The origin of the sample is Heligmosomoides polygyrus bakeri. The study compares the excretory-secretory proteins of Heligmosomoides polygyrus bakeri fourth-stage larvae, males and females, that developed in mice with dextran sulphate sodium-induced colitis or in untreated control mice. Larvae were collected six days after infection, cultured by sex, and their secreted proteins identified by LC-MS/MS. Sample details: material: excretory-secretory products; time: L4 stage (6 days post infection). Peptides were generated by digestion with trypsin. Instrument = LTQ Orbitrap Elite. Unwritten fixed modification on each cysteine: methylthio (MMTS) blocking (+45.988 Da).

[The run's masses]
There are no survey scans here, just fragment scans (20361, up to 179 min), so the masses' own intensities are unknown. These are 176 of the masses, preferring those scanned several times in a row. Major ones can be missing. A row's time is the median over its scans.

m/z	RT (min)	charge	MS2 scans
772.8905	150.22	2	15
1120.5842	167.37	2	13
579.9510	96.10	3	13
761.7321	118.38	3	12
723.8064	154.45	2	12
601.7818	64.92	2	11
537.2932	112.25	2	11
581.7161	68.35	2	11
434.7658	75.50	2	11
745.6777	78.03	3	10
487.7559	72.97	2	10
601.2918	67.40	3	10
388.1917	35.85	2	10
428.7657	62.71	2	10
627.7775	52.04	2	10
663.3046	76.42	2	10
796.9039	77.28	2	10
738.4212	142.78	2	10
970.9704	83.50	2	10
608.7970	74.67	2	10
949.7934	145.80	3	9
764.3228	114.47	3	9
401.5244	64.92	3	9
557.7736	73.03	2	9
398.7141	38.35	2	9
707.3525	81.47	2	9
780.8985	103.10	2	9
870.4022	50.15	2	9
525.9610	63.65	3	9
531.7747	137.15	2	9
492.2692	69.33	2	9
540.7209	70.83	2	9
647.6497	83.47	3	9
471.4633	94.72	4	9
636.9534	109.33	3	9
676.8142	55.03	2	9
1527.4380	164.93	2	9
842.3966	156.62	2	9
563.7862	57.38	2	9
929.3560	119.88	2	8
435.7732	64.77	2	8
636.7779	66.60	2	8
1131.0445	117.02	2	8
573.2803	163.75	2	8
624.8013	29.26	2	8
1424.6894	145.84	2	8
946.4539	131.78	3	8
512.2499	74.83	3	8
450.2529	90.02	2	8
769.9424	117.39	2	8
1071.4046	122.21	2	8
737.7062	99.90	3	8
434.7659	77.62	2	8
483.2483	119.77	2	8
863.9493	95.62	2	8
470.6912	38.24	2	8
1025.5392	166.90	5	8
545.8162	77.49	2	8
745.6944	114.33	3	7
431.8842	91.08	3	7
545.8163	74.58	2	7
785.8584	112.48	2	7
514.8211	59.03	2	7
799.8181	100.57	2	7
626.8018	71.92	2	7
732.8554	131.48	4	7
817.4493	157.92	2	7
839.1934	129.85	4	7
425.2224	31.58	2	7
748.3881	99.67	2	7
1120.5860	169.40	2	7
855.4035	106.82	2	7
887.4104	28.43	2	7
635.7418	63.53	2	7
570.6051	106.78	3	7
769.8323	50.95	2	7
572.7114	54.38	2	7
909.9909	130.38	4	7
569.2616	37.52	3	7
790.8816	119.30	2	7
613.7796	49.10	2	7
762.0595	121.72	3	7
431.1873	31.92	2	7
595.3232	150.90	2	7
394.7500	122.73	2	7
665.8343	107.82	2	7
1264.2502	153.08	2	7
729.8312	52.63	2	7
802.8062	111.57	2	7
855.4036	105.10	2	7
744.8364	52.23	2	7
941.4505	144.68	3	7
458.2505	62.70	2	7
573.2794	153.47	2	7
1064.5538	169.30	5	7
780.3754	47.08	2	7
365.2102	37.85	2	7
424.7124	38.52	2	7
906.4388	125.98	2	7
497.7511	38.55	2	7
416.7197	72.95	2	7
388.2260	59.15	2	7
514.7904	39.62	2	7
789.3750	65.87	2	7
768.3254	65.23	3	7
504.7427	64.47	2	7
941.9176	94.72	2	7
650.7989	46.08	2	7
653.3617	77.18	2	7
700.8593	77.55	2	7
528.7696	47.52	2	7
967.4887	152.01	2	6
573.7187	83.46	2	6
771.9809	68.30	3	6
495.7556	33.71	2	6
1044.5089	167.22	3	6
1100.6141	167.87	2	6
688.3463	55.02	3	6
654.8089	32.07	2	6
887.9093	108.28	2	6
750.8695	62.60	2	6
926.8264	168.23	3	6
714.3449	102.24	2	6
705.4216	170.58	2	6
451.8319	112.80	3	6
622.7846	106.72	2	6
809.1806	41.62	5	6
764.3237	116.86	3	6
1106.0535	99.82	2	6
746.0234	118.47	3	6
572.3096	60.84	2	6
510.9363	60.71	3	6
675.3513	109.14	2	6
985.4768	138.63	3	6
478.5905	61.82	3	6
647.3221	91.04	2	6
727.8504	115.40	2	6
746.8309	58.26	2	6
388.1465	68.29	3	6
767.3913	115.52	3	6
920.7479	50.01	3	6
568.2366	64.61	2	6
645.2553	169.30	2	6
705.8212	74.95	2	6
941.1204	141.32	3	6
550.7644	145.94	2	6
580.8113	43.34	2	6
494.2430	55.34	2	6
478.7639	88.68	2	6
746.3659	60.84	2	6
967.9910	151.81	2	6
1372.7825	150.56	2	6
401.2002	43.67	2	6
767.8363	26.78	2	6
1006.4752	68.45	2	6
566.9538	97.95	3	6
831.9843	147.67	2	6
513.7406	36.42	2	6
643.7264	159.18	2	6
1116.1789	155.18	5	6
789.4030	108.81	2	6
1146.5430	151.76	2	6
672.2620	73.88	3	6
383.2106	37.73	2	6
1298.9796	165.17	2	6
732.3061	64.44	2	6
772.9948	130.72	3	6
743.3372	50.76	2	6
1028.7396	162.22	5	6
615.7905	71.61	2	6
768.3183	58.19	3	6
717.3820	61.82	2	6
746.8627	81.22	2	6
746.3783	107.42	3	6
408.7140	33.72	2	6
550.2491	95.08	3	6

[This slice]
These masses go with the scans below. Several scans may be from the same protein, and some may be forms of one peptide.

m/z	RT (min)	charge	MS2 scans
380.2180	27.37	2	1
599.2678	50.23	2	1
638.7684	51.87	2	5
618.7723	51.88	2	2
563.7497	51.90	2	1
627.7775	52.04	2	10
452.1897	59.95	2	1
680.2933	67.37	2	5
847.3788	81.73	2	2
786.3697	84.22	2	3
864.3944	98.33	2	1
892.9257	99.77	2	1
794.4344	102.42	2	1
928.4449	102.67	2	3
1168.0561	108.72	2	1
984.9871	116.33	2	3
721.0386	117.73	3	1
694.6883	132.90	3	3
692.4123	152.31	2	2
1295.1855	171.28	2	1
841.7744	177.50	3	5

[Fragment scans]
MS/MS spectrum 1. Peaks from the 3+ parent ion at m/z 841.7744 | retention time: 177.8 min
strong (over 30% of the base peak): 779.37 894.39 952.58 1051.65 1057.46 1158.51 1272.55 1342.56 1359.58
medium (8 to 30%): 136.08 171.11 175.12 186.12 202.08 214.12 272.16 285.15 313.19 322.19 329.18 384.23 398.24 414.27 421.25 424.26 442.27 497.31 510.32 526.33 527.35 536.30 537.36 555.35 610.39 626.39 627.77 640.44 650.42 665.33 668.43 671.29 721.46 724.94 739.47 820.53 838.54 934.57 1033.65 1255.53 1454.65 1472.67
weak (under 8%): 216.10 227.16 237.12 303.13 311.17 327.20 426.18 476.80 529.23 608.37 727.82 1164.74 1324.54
Peak annotations: 175.12 (y1 +R), 322.19 (y2 +F), 421.25 (y3 +V), 665.33 (y5 +ED), 779.37 (y6 +N), 894.39 (y7 +D), 1057.46 (y8 +Y), 529.23 (y8(2+)), 1158.51 (y9 +T), 1272.55 (y10 +N), 1359.58 (y11 +S), 1472.67 (y12 +L), 272.16 (b3 +LGT), 329.18 (b4 +G), 442.27 (b5 +L), 555.35 (b6 +L), 668.43 (b7 +L), 739.47 (b8 +A), 838.54 (b9 +V), 952.58 (b10 +N), 1051.65 (b11 +V), 1164.74 (b12 +L), 1255.53 (y10-NH3), 627.77 (y10-H2O(2+)), 1342.56 (y11-NH3), 671.29 (y11-H2O(2+)), 1454.65 (y12-H2O), 311.17 (b4-H2O), 424.26 (b5-H2O), 650.42 (b7-H2O), 721.46 (b8-H2O), 820.53 (b9-H2O), 934.57 (b10-H2O), 1033.65 (b11-H2O), 414.27 (a5), 527.35 (a6), 640.44 (a7), 202.08 (internal SN), 214.12 (internal VN), 216.10 (internal NT), 303.13 (internal SNT), 313.19 (internal VNV), 327.20 (internal NVL), 384.23 (internal AVNV), 398.24 (internal LAVN), 136.08 (imm Y)
Top candidate: LGTGLLLAVNVLSNTYDNEDVFR (99%)
Source protein: GLOBIN domain-containing protein (A0A183F3E5)

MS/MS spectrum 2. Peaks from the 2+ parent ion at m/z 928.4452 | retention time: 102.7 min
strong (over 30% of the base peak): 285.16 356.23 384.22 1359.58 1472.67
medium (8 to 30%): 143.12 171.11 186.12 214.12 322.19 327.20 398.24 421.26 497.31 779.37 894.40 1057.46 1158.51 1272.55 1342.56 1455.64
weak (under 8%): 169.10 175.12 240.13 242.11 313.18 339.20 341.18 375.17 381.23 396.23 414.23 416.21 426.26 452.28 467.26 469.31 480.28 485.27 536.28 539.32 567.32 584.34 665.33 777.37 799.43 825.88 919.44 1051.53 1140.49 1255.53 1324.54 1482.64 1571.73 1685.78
Against scan 1, this peptide measures about 667.43 Da lighter. Recurring here: that scan's y5, y6, y7, y8, y9, y10, y11 and y12. Shifted by that mass: scan 1's b9 to 171.11 (b2 here), b10 to 285.16 (b3 here), b11 to 384.22 (b4 here), b12 to 497.31 (b5 here).
Peak annotations: 175.12 (y1 +R), 322.19 (y2 +F), 421.26 (y3 +V), 536.28 (y4 +D), 665.33 (y5 +E), 779.37 (y6 +N), 894.40 (y7 +D), 1057.46 (y8 +Y), 1158.51 (y9 +T), 1272.55 (y10 +N), 1359.58 (y11 +S), 1472.67 (y12 +L), 1571.73 (y13 +V), 1685.78 (y14 +N), 171.11 (b2 +AV), 285.16 (b3 +N), 384.22 (b4 +V), 497.31 (b5 +L), 584.34 (b6 +S), 799.43 (b8 +NT), 1140.49 (y9-H2O), 1255.53 (y10-NH3), 1342.56 (y11-NH3), 1455.64 (y12-NH3), 777.37 (y13-H2O(2+)), 480.28 (b5-NH3), 567.32 (b6-NH3), 143.12 (a2), 356.23 (a4), 469.31 (a5), 919.44 (parent-H2O(2+)), 186.12 (internal VN-CO), 214.12 (internal VN), 313.18 (internal VNV), 327.20 (internal NVL), 414.23 (internal NVLS), 416.21 (internal LSNT)
Top candidate: AVNVLSNTYDNEDVFR (99%)
Source protein: GLOBIN domain-containing protein (A0A183F3E5)

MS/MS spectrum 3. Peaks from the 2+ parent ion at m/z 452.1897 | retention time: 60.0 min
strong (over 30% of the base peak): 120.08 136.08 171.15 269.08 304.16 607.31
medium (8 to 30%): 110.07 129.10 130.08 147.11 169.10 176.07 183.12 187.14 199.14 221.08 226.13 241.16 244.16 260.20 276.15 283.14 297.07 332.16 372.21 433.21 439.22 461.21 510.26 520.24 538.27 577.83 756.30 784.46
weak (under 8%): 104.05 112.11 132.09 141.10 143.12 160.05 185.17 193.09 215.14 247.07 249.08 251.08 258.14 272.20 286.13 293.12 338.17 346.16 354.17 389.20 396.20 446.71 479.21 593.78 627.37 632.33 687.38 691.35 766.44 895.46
Peak annotations: 147.11 (y1 +K), 276.15 (y2 +E), 439.22 (y3 +Y), 510.26 (y4 +A), 607.31 (y5 +P), 304.16 (y5(2+)), 756.30 (y6 +C), 297.07 (b2 +FC), 130.08 (y1-NH3), 258.14 (y2-H2O), 269.08 (a2), 293.12 (internal YE), 332.16 (internal PAY), 461.21 (internal PAYE), 120.08 (imm F), 136.08 (imm Y)
Top candidate: FCPAYEK (98%)
Source protein: PA2c domain-containing protein (HPBE_LOCUS14988, A0A183G1D0)

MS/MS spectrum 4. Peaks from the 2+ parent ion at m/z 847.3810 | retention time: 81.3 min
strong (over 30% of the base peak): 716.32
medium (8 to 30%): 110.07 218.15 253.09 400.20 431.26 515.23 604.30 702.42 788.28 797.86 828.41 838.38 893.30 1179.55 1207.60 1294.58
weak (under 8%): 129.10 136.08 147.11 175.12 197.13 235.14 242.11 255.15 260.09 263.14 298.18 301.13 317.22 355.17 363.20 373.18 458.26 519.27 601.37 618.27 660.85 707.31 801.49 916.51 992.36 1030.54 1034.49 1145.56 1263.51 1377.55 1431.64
Peak annotations: 147.11 (y1 +K), 218.15 (y2 +A), 317.22 (y3 +V), 431.26 (y5 +GG), 601.37 (y7 +GL), 702.42 (y8 +T), 801.49 (y9 +V), 916.51 (y10 +D), 1030.54 (y11 +N), 1179.55 (y12 +C), 1294.58 (y13 +D), 1431.64 (y14 +H), 716.32 (y14(2+)), 797.86 (y15(2+) +Y), 263.14 (b2 +VY), 400.20 (b3 +H), 515.23 (b4 +D), 893.30 (b7 +CND), 992.36 (b8 +V), 1263.51 (b11 +TGL), 1377.55 (b13 +GG), 129.10 (y1-H2O), 707.31 (y14-H2O(2+)), 235.14 (a2), 838.38 (parent-H2O(2+)), 253.09 (internal HD), 301.13 (internal YH), 136.08 (imm Y)
Top candidate: VYHDCNDVTGLGGVAK (90%)
Source protein: Transthyretin-like family protein (HPBE_LOCUS16577, A0A183G4U9)

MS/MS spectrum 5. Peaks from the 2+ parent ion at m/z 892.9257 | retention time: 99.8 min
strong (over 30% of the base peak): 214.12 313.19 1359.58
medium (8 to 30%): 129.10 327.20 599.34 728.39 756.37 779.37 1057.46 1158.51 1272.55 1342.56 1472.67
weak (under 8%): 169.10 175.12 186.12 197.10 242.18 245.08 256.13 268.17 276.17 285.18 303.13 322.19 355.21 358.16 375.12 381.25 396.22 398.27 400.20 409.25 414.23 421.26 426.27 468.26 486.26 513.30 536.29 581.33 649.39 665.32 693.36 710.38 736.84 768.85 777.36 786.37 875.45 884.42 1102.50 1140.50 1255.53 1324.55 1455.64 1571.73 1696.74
Compared with scan 2, this peptide measures about 71.04 Da lighter. Shared peaks include scan 2's y5, y6, y8, y9, y10, y11, y12 and y13. Shifted by that mass: scan 2's b3 to 214.12 (b2 here), b4 to 313.19 (b3 here), b5 to 426.27 (b4 here), b6 to 513.30 (b5 here), b8 to 728.39 (b7 here).
Peak annotations: 175.12 (y1 +R), 322.19 (y2 +F), 421.26 (y3 +V), 536.29 (y4 +D), 665.32 (y5 +E), 779.37 (y6 +N), 1057.46 (y8 +YD), 1158.51 (y9 +T), 1272.55 (y10 +N), 1359.58 (y11 +S), 1472.67 (y12 +L), 736.84 (y12(2+)), 1571.73 (y13 +V), 786.37 (y13(2+)), 214.12 (b2 +VN), 313.19 (b3 +V), 426.27 (b4 +L), 513.30 (b5 +S), 728.39 (b7 +NT), 1140.50 (y9-H2O), 1255.53 (y10-NH3), 1342.56 (y11-NH3), 1455.64 (y12-NH3), 777.36 (y13-H2O(2+)), 409.25 (b4-NH3), 710.38 (b7-H2O), 186.12 (a2), 884.42 (parent-NH3(2+)), 303.13 (internal SNT), 414.23 (internal NVLS)
Top candidate: VNVLSNTYDNEDVFR (99%)
Source protein: GLOBIN domain-containing protein (A0A183F3E5)

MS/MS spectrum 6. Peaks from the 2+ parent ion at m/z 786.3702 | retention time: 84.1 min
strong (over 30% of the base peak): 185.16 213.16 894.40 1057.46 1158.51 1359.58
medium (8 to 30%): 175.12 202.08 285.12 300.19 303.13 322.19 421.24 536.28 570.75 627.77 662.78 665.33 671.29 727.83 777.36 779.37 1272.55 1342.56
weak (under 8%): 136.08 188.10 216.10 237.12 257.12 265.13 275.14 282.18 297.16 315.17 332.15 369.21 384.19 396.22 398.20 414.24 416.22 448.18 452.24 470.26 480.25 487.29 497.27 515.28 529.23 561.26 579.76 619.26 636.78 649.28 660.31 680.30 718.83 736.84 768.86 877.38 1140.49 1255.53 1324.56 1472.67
Relative to scan 5, the neutral mass is about 213.11 Da lighter. Shared peaks include scan 5's y5, y6, y8, y9, y10, y11, y12 and y12(2+). Moved by the same mass: scan 5's b4 to 213.16 (b2 here), b5 to 300.19 (b3 here), b7 to 515.28 (b5 here).
Peak annotations: 175.12 (y1 +R), 322.19 (y2 +F), 536.28 (y4 +DV), 665.33 (y5 +E), 779.37 (y6 +N), 894.40 (y7 +D), 1057.46 (y8 +Y), 529.23 (y8(2+)), 1158.51 (y9 +T), 579.76 (y9(2+)), 1272.55 (y10 +N), 636.78 (y10(2+)), 1359.58 (y11 +S), 680.30 (y11(2+)), 1472.67 (y12 +L), 736.84 (y12(2+)), 213.16 (b2 +VL), 300.19 (b3 +S), 414.24 (b4 +N), 515.28 (b5 +T), 877.38 (y7-NH3), 1140.49 (y9-H2O), 570.75 (y9-H2O(2+)), 1255.53 (y10-NH3), 627.77 (y10-H2O(2+)), 1342.56 (y11-NH3), 671.29 (y11-H2O(2+)), 727.83 (y12-H2O(2+)), 282.18 (b3-H2O), 396.22 (b4-H2O), 497.27 (b5-H2O), 185.16 (a2), 487.29 (a5), 777.36 (parent-H2O(2+)), 188.10 (internal NT-CO), 202.08 (internal SN), 216.10 (internal NT), 285.12 (internal SNT-H2O), 297.16 (internal LSN-H2O), 303.13 (internal SNT), 315.17 (internal LSN), 416.22 (internal LSNT), 136.08 (imm Y)
Top candidate: VLSNTYDNEDVFR (99%)
Source protein: GLOBIN domain-containing protein (A0A183F3E5)

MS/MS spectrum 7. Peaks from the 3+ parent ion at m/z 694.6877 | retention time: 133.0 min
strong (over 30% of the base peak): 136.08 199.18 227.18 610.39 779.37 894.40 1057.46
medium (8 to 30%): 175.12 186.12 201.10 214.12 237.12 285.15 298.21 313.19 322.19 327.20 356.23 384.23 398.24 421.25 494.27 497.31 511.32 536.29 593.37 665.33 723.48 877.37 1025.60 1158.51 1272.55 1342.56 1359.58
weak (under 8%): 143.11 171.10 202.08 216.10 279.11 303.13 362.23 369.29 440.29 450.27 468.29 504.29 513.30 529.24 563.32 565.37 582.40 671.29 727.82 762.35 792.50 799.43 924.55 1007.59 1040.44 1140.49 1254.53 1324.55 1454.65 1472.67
Against scan 2, this peptide measures about 226.17 Da heavier. Recurring here: scan 2's y5, y6, y7, y8, y9, y10, y11 and y12. Shifted by that mass: that scan's b3 to 511.32 (b5 here), b4 to 610.39 (b6 here), b5 to 723.48 (b7 here), b8 to 1025.60 (b10 here).
Peak annotations: 175.12 (y1 +R), 322.19 (y2 +F), 536.29 (y4 +DV), 665.33 (y5 +E), 779.37 (y6 +N), 894.40 (y7 +D), 1057.46 (y8 +Y), 529.24 (y8(2+)), 1158.51 (y9 +T), 1272.55 (y10 +N), 1359.58 (y11 +S), 1472.67 (y12 +L), 227.18 (b2 +LL), 298.21 (b3 +A), 511.32 (b5 +VN), 610.39 (b6 +V), 723.48 (b7 +L), 924.55 (b9 +SN), 1025.60 (b10 +T), 762.35 (y6-NH3), 877.37 (y7-NH3), 1040.44 (y8-NH3), 1140.49 (y9-H2O), 1254.53 (y10-H2O), 1342.56 (y11-NH3), 671.29 (y11-H2O(2+)), 1454.65 (y12-H2O), 593.37 (b6-NH3), 792.50 (b8-H2O), 1007.59 (b10-H2O), 199.18 (a2), 582.40 (a6), 186.12 (internal VN-CO), 214.12 (internal VN), 216.10 (internal NT), 303.13 (internal SNT), 313.19 (internal VNV), 327.20 (internal NVL), 384.23 (internal AVNV), 398.24 (internal LAVN), 136.08 (imm Y)
Top candidate: LLAVNVLSNTYDNEDVFR (99%)
Source protein: GLOBIN domain-containing protein (A0A183F3E5)

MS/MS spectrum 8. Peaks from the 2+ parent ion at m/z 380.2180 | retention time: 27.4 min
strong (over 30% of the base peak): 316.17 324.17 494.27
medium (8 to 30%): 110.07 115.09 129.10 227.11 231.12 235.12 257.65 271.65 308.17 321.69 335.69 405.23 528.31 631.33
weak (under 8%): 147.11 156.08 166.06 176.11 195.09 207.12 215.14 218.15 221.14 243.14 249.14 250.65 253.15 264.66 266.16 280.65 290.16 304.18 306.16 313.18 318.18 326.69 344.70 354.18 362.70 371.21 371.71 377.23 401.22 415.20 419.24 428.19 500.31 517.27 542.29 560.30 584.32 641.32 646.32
Peak annotations: 227.11 (y2 +HA), 324.17 (y3 +P), 494.27 (y5 +GL), 631.33 (y6 +H), 316.17 (y6(2+)), 266.16 (b2 +KH), 335.69 (b6(2+)), 249.14 (b2-NH3), 306.16 (b3-NH3), 419.24 (b4-NH3), 326.69 (b6-H2O(2+)), 371.21 (parent-H2O(2+)), 371.71 (parent-NH3(2+)), 195.09 (internal HG), 207.12 (internal PH-CO), 235.12 (internal PH), 308.17 (internal HGL), 405.23 (internal HGLP), 110.07 (imm H)
Top candidate: KHGLPHA (98%)
Source protein: GLOBIN domain-containing protein (A0A183F3E5)

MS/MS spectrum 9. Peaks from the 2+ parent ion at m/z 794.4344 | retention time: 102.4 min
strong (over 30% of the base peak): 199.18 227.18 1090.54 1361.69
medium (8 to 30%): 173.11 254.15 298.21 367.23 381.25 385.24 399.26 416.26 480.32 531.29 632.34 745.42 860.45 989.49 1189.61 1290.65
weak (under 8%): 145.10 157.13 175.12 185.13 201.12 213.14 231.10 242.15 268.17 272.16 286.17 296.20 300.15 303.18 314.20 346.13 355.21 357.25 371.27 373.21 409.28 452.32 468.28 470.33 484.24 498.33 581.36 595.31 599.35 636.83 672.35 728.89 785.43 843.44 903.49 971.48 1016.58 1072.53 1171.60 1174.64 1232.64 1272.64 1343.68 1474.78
Peak annotations: 175.12 (y1 +R), 303.18 (y2 +Q), 416.26 (y3 +I), 531.29 (y4 +D), 632.34 (y5 +T), 745.42 (y6 +L), 860.45 (y7 +D), 989.49 (y8 +E), 1090.54 (y9 +T), 1189.61 (y10 +V), 595.31 (y10(2+)), 1290.65 (y11 +T), 1361.69 (y12 +A), 1474.78 (y13 +I), 227.18 (b2 +II), 298.21 (b3 +A), 399.26 (b4 +T), 498.33 (b5 +V), 843.44 (b8 +TED), 971.48 (y8-H2O), 1072.53 (y9-H2O), 1171.60 (y10-H2O), 1272.64 (y11-H2O), 636.83 (y11-H2O(2+)), 1343.68 (y12-H2O), 672.35 (y12-H2O(2+)), 728.89 (y13-H2O(2+)), 381.25 (b4-H2O), 480.32 (b5-H2O), 581.36 (b6-H2O), 199.18 (a2), 371.27 (a4), 470.33 (a5), 785.43 (parent-H2O(2+)), 231.10 (internal TE), 242.15 (internal IQ), 254.15 (internal ATV-H2O), 272.16 (internal ATV), 373.21 (internal ATVT), 385.24 (internal IATV)
Top candidate: IIATVTEDLTDIQR (99%)
Source protein: TEP1-F (HPBE_LOCUS11387, A0A3P7YK03)

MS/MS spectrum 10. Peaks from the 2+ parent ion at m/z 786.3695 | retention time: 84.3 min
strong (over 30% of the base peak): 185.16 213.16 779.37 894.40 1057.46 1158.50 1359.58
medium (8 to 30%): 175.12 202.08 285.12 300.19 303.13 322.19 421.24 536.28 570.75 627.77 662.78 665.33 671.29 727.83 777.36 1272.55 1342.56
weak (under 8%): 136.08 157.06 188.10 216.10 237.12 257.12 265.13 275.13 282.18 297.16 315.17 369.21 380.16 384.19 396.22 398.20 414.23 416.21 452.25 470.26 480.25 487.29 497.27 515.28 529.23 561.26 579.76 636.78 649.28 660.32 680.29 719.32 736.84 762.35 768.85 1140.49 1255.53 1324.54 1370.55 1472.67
The same precursor as scan 6 and at about the same time. The peaks in common include scan 6's y9, y9(2+), y10, y10(2+), y11, y11(2+), y12 and y12(2+).
Peak annotations: 175.12 (y1 +R), 322.19 (y2 +F), 536.28 (y4 +DV), 665.33 (y5 +E), 779.37 (y6 +N), 894.40 (y7 +D), 1057.46 (y8 +Y), 529.23 (y8(2+)), 1158.50 (y9 +T), 579.76 (y9(2+)), 1272.55 (y10 +N), 636.78 (y10(2+)), 1359.58 (y11 +S), 680.29 (y11(2+)), 1472.67 (y12 +L), 736.84 (y12(2+)), 213.16 (b2 +VL), 300.19 (b3 +S), 414.23 (b4 +N), 515.28 (b5 +T), 762.35 (y6-NH3), 1140.49 (y9-H2O), 570.75 (y9-H2O(2+)), 1255.53 (y10-NH3), 627.77 (y10-H2O(2+)), 1342.56 (y11-NH3), 671.29 (y11-H2O(2+)), 727.83 (y12-H2O(2+)), 282.18 (b3-H2O), 396.22 (b4-H2O), 497.27 (b5-H2O), 185.16 (a2), 487.29 (a5), 777.36 (parent-H2O(2+)), 188.10 (internal NT-CO), 202.08 (internal SN), 216.10 (internal NT), 285.12 (internal SNT-H2O), 303.13 (internal SNT), 315.17 (internal LSN), 416.21 (internal LSNT), 136.08 (imm Y)
Top candidate: VLSNTYDNEDVFR (99%)
Source protein: GLOBIN domain-containing protein (A0A183F3E5)

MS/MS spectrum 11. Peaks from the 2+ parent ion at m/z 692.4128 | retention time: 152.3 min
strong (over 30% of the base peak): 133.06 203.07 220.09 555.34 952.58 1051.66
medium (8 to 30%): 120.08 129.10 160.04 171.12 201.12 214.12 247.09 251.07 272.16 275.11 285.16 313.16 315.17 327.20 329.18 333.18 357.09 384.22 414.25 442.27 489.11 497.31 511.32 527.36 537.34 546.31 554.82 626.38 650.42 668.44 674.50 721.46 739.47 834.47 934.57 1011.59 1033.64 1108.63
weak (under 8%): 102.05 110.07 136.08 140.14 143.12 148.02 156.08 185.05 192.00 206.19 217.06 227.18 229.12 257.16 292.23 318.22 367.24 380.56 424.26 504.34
Relative to scan 1, the neutral mass is about 1139.49 Da lighter. The peaks in common include that scan's b3, b4, b5, b7, b8, b10 and b11. Shifted by that mass: scan 1's y11 to 220.09 (y2 here), y12 to 333.18 (y3 here).
Peak annotations: 133.06 (y1 +N), 220.09 (y2 +S), 333.18 (y3 +L), 272.16 (b3 +LGT), 329.18 (b4 +G), 442.27 (b5 +L), 668.44 (b7 +LL), 739.47 (b8 +A), 952.58 (b10 +VN), 1051.66 (b11 +V), 203.07 (y2-NH3), 315.17 (y3-H2O), 424.26 (b5-H2O), 537.34 (b6-H2O), 650.42 (b7-H2O), 721.46 (b8-H2O), 934.57 (b10-H2O), 1033.64 (b11-H2O), 143.12 (a2), 214.12 (internal VN), 227.18 (internal LL), 285.16 (internal AVN), 327.20 (internal NVL), 384.22 (internal AVNV)
Top candidate: LGTGLLLAVNVLSN (99%)
Source protein: GLOBIN domain-containing protein (A0A183F3E5)

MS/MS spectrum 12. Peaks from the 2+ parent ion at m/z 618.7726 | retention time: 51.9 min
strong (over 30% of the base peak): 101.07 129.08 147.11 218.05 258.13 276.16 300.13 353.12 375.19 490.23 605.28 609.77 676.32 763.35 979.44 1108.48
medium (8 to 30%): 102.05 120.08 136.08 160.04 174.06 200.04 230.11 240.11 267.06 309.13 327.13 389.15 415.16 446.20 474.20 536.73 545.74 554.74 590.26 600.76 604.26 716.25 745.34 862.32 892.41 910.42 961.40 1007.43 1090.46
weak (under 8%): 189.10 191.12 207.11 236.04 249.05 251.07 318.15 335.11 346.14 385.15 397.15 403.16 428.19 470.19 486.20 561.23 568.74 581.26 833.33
Peak annotations: 147.11 (y1 +K), 276.16 (y2 +E), 605.28 (y5 +DDV), 676.32 (y6 +A), 763.35 (y7 +S), 910.42 (y8 +F), 979.44 (y9 +S(-18.01)), 1108.48 (y10 +E), 554.74 (y10(2+)), 590.26 (y11(2+) +A), 327.13 (b4), 474.20 (b5 +F), 561.23 (b6 +S), 862.32 (b9 +ADD), 961.40 (b10 +V), 745.34 (y7-H2O), 892.41 (y8-H2O), 1090.46 (y10-H2O), 545.74 (y10-H2O(2+)), 581.26 (y11-H2O(2+)), 101.07 (a2), 230.11 (a3), 446.20 (a5), 609.77 (parent-H2O(2+)), 346.14 (internal ES(-18.01)F), 120.08 (imm F)
Top candidate: GAES(-18.01)FSADDVEK (85%)
Source protein: GLOBIN domain-containing protein (A0A183F3E5)

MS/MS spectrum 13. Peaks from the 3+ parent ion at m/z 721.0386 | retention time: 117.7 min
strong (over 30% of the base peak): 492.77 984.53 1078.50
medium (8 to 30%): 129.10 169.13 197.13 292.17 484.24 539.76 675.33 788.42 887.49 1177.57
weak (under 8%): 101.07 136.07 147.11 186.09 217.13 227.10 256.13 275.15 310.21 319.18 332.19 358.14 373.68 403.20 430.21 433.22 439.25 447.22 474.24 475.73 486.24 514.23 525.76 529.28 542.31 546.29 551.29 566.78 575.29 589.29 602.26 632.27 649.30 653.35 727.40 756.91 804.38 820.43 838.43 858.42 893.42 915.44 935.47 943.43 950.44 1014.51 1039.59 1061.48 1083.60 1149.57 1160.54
Peak annotations: 147.11 (y1 +K), 332.19 (y3 +GQ), 447.22 (y4 +D), 546.29 (y5 +V), 675.33 (y6 +E), 788.42 (y7 +L), 984.53 (y9 +PV), 492.77 (y9(2+)), 1083.60 (y10 +V), 542.31 (y10(2+)), 756.91 (y14(2+)), 935.47 (y17(2+) +PEM), 292.17 (b2 +YK), 649.30 (b5 +PEM), 373.68 (b6(2+) +P), 893.42 (b7 +F), 950.44 (b8 +G), 475.73 (b8(2+)), 1078.50 (b9 +Q), 539.76 (b9(2+)), 1177.57 (b10 +V), 589.29 (b10(2+)), 632.27 (b5-NH3), 1061.48 (b9-NH3), 1160.54 (b10-NH3), 1149.57 (a10), 186.09 (internal GQ), 197.13 (internal VP), 227.10 (internal PE), 310.21 (internal PVL), 358.14 (internal PEM), 430.21 (internal PFGQ), 439.25 (internal PVLE), 486.24 (internal KPEM), 529.28 (internal PFGQV), 602.26 (internal PEMPF), 653.35 (internal PVLEVD), 101.07 (imm Q), 136.07 (imm Y)
Top candidate: YKPEMPFGQVPVLEVDGQK (75%)

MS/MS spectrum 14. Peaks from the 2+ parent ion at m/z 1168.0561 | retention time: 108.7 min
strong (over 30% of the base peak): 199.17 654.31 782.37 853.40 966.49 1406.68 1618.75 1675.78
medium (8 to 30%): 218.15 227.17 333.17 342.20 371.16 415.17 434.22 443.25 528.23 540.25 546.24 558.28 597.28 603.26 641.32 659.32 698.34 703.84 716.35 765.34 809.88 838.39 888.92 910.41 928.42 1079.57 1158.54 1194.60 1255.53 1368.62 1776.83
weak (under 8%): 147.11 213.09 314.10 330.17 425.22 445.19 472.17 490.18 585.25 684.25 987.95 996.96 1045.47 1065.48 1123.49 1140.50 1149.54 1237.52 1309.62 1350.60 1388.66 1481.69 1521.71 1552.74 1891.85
Peak annotations: 147.11 (y1 +K), 218.15 (y2 +A), 333.17 (y3 +D), 434.22 (y4 +T), 654.31 (y6 +GY), 782.37 (y7 +Q), 853.40 (y8 +A), 966.49 (y9 +L), 1079.57 (y10 +L), 1194.60 (y11 +D), 1309.62 (y12 +D), 1406.68 (y13 +P), 703.84 (y13(2+)), 1521.71 (y14 +D), 1618.75 (y15 +P), 809.88 (y15(2+)), 1675.78 (y16 +G), 838.39 (y16(2+)), 1776.83 (y17 +T), 888.92 (y17(2+)), 1891.85 (y18 +D), 996.96 (y19(2+) +T), 227.17 (b2 +LI), 342.20 (b3 +D), 443.25 (b4 +T), 558.28 (b5 +D), 659.32 (b6 +T), 716.35 (b7 +G), 928.42 (b9 +PD), 1140.50 (b11 +PD), 1255.53 (b12 +D), 1368.62 (b13 +L), 1481.69 (b14 +L), 1552.74 (b15 +A), 765.34 (y7-NH3), 1388.66 (y13-H2O), 987.95 (y19-H2O(2+)), 641.32 (b6-H2O), 910.41 (b9-H2O), 1237.52 (b12-H2O), 1350.60 (b13-H2O), 1158.54 (parent-H2O(2+)), 213.09 (internal PD), 330.17 (internal IDT), 371.16 (internal DTGP), 445.19 (internal IDTD)
Top candidate: LIDTDTGPDPDDLLAQGYTDAK as its M+1 isotope (99%)
Source protein: Transthyretin-like family protein (HPBE_LOCUS16577, A0A183G4U9)

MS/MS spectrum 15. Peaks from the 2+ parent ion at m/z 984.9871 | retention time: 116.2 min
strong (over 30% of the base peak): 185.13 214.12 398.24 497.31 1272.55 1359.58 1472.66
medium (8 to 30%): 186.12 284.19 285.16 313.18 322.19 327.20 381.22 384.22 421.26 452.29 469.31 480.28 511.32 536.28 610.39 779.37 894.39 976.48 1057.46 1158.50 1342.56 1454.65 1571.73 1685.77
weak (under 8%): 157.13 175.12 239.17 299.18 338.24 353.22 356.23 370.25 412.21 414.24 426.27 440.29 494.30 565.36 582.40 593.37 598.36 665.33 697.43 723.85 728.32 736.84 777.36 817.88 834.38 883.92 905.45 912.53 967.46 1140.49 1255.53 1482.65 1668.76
Compared with scan 7, the neutral mass is about 113.08 Da lighter. Shared peaks include that scan's y5, y6, y7, y8, y9, y10, y11 and y12. Moved by the same mass: that scan's b3 to 185.13 (b2 here), b5 to 398.24 (b4 here), b6 to 497.31 (b5 here), b7 to 610.39 (b6 here).
Peak annotations: 175.12 (y1 +R), 322.19 (y2 +F), 421.26 (y3 +V), 536.28 (y4 +D), 665.33 (y5 +E), 779.37 (y6 +N), 894.39 (y7 +D), 1057.46 (y8 +Y), 1158.50 (y9 +T), 1272.55 (y10 +N), 1359.58 (y11 +S), 1472.66 (y12 +L), 736.84 (y12(2+)), 1571.73 (y13 +V), 1685.77 (y14 +N), 185.13 (b2 +LA), 398.24 (b4 +VN), 497.31 (b5 +V), 610.39 (b6 +L), 697.43 (b7 +S), 1140.49 (y9-H2O), 1255.53 (y10-NH3), 1342.56 (y11-NH3), 1454.65 (y12-H2O), 728.32 (y12-NH3(2+)), 1668.76 (y14-NH3), 834.38 (y14-H2O(2+)), 883.92 (y15-H2O(2+)), 480.28 (b5-NH3), 593.37 (b6-NH3), 157.13 (a2), 370.25 (a4), 469.31 (a5), 582.40 (a6), 976.48 (parent-NH3(2+)), 214.12 (internal VN), 285.16 (internal AVN), 327.20 (internal NVL), 384.22 (internal AVNV), 414.24 (internal NVLS), 426.27 (internal VNVL)
Top candidate: LAVNVLSNTYDNEDVFR (99%)
Source protein: GLOBIN domain-containing protein (A0A183F3E5)

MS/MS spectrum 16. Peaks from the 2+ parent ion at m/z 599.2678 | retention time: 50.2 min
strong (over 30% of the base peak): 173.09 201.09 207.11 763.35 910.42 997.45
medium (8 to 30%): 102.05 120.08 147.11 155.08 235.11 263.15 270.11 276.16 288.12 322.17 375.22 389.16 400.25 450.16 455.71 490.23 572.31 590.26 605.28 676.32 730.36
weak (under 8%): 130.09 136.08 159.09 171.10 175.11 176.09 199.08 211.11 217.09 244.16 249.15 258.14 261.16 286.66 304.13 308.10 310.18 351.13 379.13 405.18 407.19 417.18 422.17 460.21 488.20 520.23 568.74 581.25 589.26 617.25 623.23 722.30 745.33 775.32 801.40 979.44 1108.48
Relative to scan 12, the neutral mass is about 39.01 Da lighter. The peaks in common include scan 12's y1, y2, y5, y6, y7 and y8. Shifted by that mass: scan 12's b4 to 288.12 (b3 here).
Peak annotations: 147.11 (y1 +K), 276.16 (y2 +E), 605.28 (y5 +DDV), 676.32 (y6 +A), 763.35 (y7 +S), 910.42 (y8 +F), 455.71 (y8(2+)), 997.45 (y9 +S), 201.09 (b2 +AE), 288.12 (b3 +S), 130.09 (y1-NH3), 258.14 (y2-H2O), 745.33 (y7-H2O), 979.44 (y9-H2O), 490.23 (y9-H2O(2+)), 1108.48 (y10-H2O), 270.11 (b3-H2O), 417.18 (b4-H2O), 173.09 (a2), 590.26 (parent-H2O(2+)), 207.11 (internal SF-CO), 235.11 (internal SF), 102.05 (imm E), 120.08 (imm F)
Top candidate: AESFSADDVEK (99%)
Source protein: GLOBIN domain-containing protein (A0A183F3E5)

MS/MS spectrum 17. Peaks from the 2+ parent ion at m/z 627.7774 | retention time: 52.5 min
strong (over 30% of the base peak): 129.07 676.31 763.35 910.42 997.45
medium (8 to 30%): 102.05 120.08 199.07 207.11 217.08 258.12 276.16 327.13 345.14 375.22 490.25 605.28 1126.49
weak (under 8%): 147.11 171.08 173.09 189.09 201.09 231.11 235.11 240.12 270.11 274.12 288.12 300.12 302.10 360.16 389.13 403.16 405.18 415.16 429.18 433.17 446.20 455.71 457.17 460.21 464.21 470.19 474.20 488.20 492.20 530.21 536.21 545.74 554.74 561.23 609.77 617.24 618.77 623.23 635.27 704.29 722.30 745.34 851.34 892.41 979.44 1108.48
Relative to scan 12, the neutral mass is about 18.01 Da heavier. Shared peaks include scan 12's y2, y5, y6, y7 and y8. Moved by the same mass: that scan's b4 to 345.14, b5 to 492.20, y9 to 997.45, y10 to 1126.49.
Peak annotations: 276.16 (y2 +EK), 375.22 (y3 +V), 490.25 (y4 +D), 605.28 (y5 +D), 676.31 (y6 +A), 763.35 (y7 +S), 910.42 (y8 +F), 455.71 (y8(2+)), 997.45 (y9 +S), 1126.49 (y10 +E), 129.07 (b2 +GA), 345.14 (b4 +ES), 492.20 (b5 +F), 745.34 (y7-H2O), 892.41 (y8-H2O), 979.44 (y9-H2O), 1108.48 (y10-H2O), 554.74 (y10-H2O(2+)), 327.13 (b4-H2O), 474.20 (b5-H2O), 561.23 (b6-H2O), 464.21 (a5), 618.77 (parent-H2O(2+)), 189.09 (internal ES-CO), 199.07 (internal ES-H2O), 207.11 (internal SF-CO), 217.08 (internal ES), 235.11 (internal SF), 270.11 (internal AES-H2O), 288.12 (internal AES), 102.05 (imm E), 120.08 (imm F)
Top candidate: GAESFSADDVEK (99%)
Source protein: GLOBIN domain-containing protein (A0A183F3E5)

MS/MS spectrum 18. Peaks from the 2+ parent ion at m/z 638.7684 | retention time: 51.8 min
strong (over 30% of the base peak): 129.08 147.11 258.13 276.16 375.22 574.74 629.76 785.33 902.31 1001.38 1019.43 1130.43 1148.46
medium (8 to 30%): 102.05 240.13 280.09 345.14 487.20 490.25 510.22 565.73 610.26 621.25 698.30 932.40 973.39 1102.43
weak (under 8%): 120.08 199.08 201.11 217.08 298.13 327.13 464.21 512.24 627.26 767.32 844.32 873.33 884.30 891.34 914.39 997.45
Compared with scan 17, the neutral mass is about 21.98 Da heavier. Recurring here: that scan's b4, y2, y3 and y4. Moved by the same mass: scan 17's y5 to 627.26, y6 to 698.30, y7 to 785.33, y8 to 932.40, y9 to 1019.43.
Peak annotations: 147.11 (y1 +K), 276.16 (y2 +E), 375.22 (y3 +V), 490.25 (y4 +D), 627.26 (y5 +D(+21.98)), 698.30 (y6 +A), 785.33 (y7 +S), 932.40 (y8 +F), 1019.43 (y9 +S), 510.22 (y9(2+)), 574.74 (y10(2+) +E), 610.26 (y11(2+) +A), 345.14 (b4), 902.31 (b9), 1001.38 (b10 +V), 1130.43 (b11 +E), 767.32 (y7-H2O), 914.39 (y8-H2O), 565.73 (y10-H2O(2+)), 884.30 (b9-H2O), 973.39 (a10), 1102.43 (a11), 629.76 (parent-H2O(2+)), 217.08 (internal ES), 102.05 (imm E), 120.08 (imm F)
Top candidate: GAESFSADDVEK and a sodium ion in place of a proton (+21.982 Da), position not fixed by the fragments (90%)
Source protein: GLOBIN domain-containing protein (A0A183F3E5)

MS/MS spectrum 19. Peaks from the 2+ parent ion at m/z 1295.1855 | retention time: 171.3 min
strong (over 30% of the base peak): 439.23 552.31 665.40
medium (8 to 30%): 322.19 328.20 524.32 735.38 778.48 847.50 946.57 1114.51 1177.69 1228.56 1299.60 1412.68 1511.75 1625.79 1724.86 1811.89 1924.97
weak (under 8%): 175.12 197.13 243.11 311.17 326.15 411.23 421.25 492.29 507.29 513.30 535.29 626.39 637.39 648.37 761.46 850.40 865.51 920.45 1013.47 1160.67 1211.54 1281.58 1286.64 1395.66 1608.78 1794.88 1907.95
Peak annotations: no ion series assigned
Top candidate: none found

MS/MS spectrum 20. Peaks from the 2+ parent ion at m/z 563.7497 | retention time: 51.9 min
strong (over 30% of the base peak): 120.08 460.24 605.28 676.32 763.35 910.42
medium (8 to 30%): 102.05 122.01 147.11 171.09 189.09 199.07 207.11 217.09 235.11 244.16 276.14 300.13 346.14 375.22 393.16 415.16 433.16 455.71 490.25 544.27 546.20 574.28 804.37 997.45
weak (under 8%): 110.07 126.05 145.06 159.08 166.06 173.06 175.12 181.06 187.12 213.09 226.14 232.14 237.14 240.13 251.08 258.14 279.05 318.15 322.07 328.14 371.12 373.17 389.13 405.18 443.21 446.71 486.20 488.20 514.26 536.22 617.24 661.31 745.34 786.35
Against scan 16, this peptide measures about 71.04 Da lighter. The peaks in common include that scan's y1, y5, y6, y7, y8, y8(2+) and y9.
Peak annotations: 147.11 (y1 +K), 375.22 (y3 +VE), 490.25 (y4 +D), 605.28 (y5 +D), 676.32 (y6 +A), 763.35 (y7 +S), 910.42 (y8 +F), 455.71 (y8(2+)), 997.45 (y9 +S), 258.14 (y2-H2O), 745.34 (y7-H2O), 373.17 (y7-H2O(2+)), 446.71 (y8-H2O(2+)), 199.07 (b2-H2O), 346.14 (b3-H2O), 102.05 (a1), 189.09 (a2), 235.11 (internal SF), 389.13 (internal SADD), 120.08 (imm F)
Top candidate: ESFSADDVEK (99%)
Source protein: GLOBIN domain-containing protein (A0A183F3E5)

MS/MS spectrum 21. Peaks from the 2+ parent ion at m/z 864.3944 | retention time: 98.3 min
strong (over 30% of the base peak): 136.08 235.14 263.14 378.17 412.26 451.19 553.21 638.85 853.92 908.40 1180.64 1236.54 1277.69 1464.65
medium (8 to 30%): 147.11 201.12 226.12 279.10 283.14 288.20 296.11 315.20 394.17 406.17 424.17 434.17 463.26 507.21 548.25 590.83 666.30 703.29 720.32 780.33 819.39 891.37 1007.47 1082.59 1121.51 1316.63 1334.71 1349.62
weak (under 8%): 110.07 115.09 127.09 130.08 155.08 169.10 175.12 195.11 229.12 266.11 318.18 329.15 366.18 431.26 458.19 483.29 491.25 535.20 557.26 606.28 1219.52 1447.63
Peak annotations: 147.11 (y1 +K), 296.11 (y2 +C), 424.17 (y3 +Q), 553.21 (y4 +E), 666.30 (y5 +I), 908.40 (y7 +QN), 1007.47 (y8 +V), 1121.51 (y9 +N), 1236.54 (y10 +D), 1349.62 (y11 +I), 1464.65 (y12 +D), 378.17 (b3 +VYD), 491.25 (b4 +I), 606.28 (b5 +D), 720.32 (b6 +N), 819.39 (b7 +V), 130.08 (y1-NH3), 535.20 (y4-H2O), 891.37 (y7-NH3), 1219.52 (y10-NH3), 1447.63 (y12-NH3), 703.29 (b6-NH3), 463.26 (a4), 279.10 (internal YD), 329.15 (internal DNV), 458.19 (internal DIDN), 507.21 (internal YDID), 136.08 (imm Y)
Top candidate: VYDIDNVQNIEQCK as its M+1 isotope (99%)
Source protein: Apple domain-containing protein (HPBE_LOCUS6621, A0A183FIB6)

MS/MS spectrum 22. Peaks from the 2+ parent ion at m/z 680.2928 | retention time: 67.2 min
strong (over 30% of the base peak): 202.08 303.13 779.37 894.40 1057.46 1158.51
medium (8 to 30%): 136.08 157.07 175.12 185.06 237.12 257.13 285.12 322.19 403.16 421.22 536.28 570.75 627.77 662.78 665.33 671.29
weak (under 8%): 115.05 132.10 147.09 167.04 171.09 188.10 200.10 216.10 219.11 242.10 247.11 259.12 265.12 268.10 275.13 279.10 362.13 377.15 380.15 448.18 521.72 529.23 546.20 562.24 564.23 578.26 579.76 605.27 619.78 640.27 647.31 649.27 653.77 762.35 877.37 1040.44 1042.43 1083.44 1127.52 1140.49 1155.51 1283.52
Relative to scan 10, this peptide measures about 212.15 Da lighter. Recurring here: that scan's y4, y5, y6, y7, y8, y8(2+), y9 and y9(2+). Shifted by that mass: that scan's b4 to 202.08 (b2 here), b5 to 303.13 (b3 here).
Peak annotations: 322.19 (y2 +FR), 536.28 (y4 +DV), 665.33 (y5 +E), 779.37 (y6 +N), 894.40 (y7 +D), 1057.46 (y8 +Y), 529.23 (y8(2+)), 1158.51 (y9 +T), 579.76 (y9(2+)), 202.08 (b2 +SN), 303.13 (b3 +T), 647.31 (y5-H2O), 762.35 (y6-NH3), 877.37 (y7-NH3), 1040.44 (y8-NH3), 1140.49 (y9-H2O), 570.75 (y9-H2O(2+)), 627.77 (y10-H2O(2+)), 285.12 (b3-H2O), 448.18 (b4-H2O), 275.13 (a3), 671.29 (parent-H2O(2+)), 216.10 (internal NT), 237.12 (internal TY-CO), 247.11 (internal TY-H2O), 265.12 (internal TY), 279.10 (internal YD), 362.13 (internal TYD-H2O), 380.15 (internal TYD), 136.08 (imm Y)
Top candidate: SNTYDNEDVFR (99%)
Source protein: GLOBIN domain-containing protein (A0A183F3E5)

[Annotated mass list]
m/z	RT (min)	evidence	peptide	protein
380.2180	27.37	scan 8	KHGLPHA	GLOBIN domain-containing protein (A0A183F3E5)
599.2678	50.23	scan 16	AESFSADDVEK	GLOBIN domain-containing protein (A0A183F3E5)
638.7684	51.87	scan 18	GAESFSADDVEK with a sodium ion in place of a proton (+21.982 Da); the site is not settled	GLOBIN domain-containing protein (A0A183F3E5)
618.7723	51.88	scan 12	GAES(-18.01)FSADDVEK	GLOBIN domain-containing protein (A0A183F3E5)
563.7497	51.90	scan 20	ESFSADDVEK	GLOBIN domain-containing protein (A0A183F3E5)
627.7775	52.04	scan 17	GAESFSADDVEK	GLOBIN domain-containing protein (A0A183F3E5)
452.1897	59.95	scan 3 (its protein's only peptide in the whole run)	FCPAYEK	PA2c domain-containing protein (A0A183G1D0) (rests on one peptide)
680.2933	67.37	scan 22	SNTYDNEDVFR	GLOBIN domain-containing protein (A0A183F3E5)
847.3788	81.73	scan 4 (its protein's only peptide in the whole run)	VYHDCNDVTGLGGVAK	Transthyretin-like family protein (A0A183G4U9) (rests on one peptide)
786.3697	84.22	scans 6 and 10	VLSNTYDNEDVFR	GLOBIN domain-containing protein (A0A183F3E5)
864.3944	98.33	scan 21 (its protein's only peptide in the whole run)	VYDIDNVQNIEQCK as its M+1 isotope	Apple domain-containing protein (A0A183FIB6) (rests on one peptide)
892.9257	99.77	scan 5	VNVLSNTYDNEDVFR	GLOBIN domain-containing protein (A0A183F3E5)
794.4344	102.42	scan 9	IIATVTEDLTDIQR	TEP1-F (A0A3P7YK03)
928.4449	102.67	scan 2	AVNVLSNTYDNEDVFR	GLOBIN domain-containing protein (A0A183F3E5)
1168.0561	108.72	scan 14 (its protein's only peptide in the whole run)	LIDTDTGPDPDDLLAQGYTDAK as its M+1 isotope	Transthyretin-like family protein (A0A183G4U9) (rests on one peptide)
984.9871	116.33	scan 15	LAVNVLSNTYDNEDVFR	GLOBIN domain-containing protein (A0A183F3E5)
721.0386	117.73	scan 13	YKPEMPFGQVPVLEVDGQK (uncertain)	-
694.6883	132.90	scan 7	LLAVNVLSNTYDNEDVFR	GLOBIN domain-containing protein (A0A183F3E5)
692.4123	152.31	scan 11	LGTGLLLAVNVLSN	GLOBIN domain-containing protein (A0A183F3E5)
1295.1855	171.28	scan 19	unlabelled	-
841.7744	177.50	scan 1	LGTGLLLAVNVLSNTYDNEDVFR	GLOBIN domain-containing protein (A0A183F3E5)

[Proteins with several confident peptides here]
- Scans 1, 2, 5, 6, 7, 8, 10, 11, 12, 15, 16, 17, 18, 20 and 22: 12 peptides of GLOBIN domain-containing protein (A0A183F3E5). These scans cover residues 36-47, 54-76 and 139-145 of its 145 residues.
- Scans 4 and 14: 2 peptides of Transthyretin-like family protein (HPBE_LOCUS16577, A0A183G4U9). These scans cover residues 42-63 and 84-99 of its 145 residues.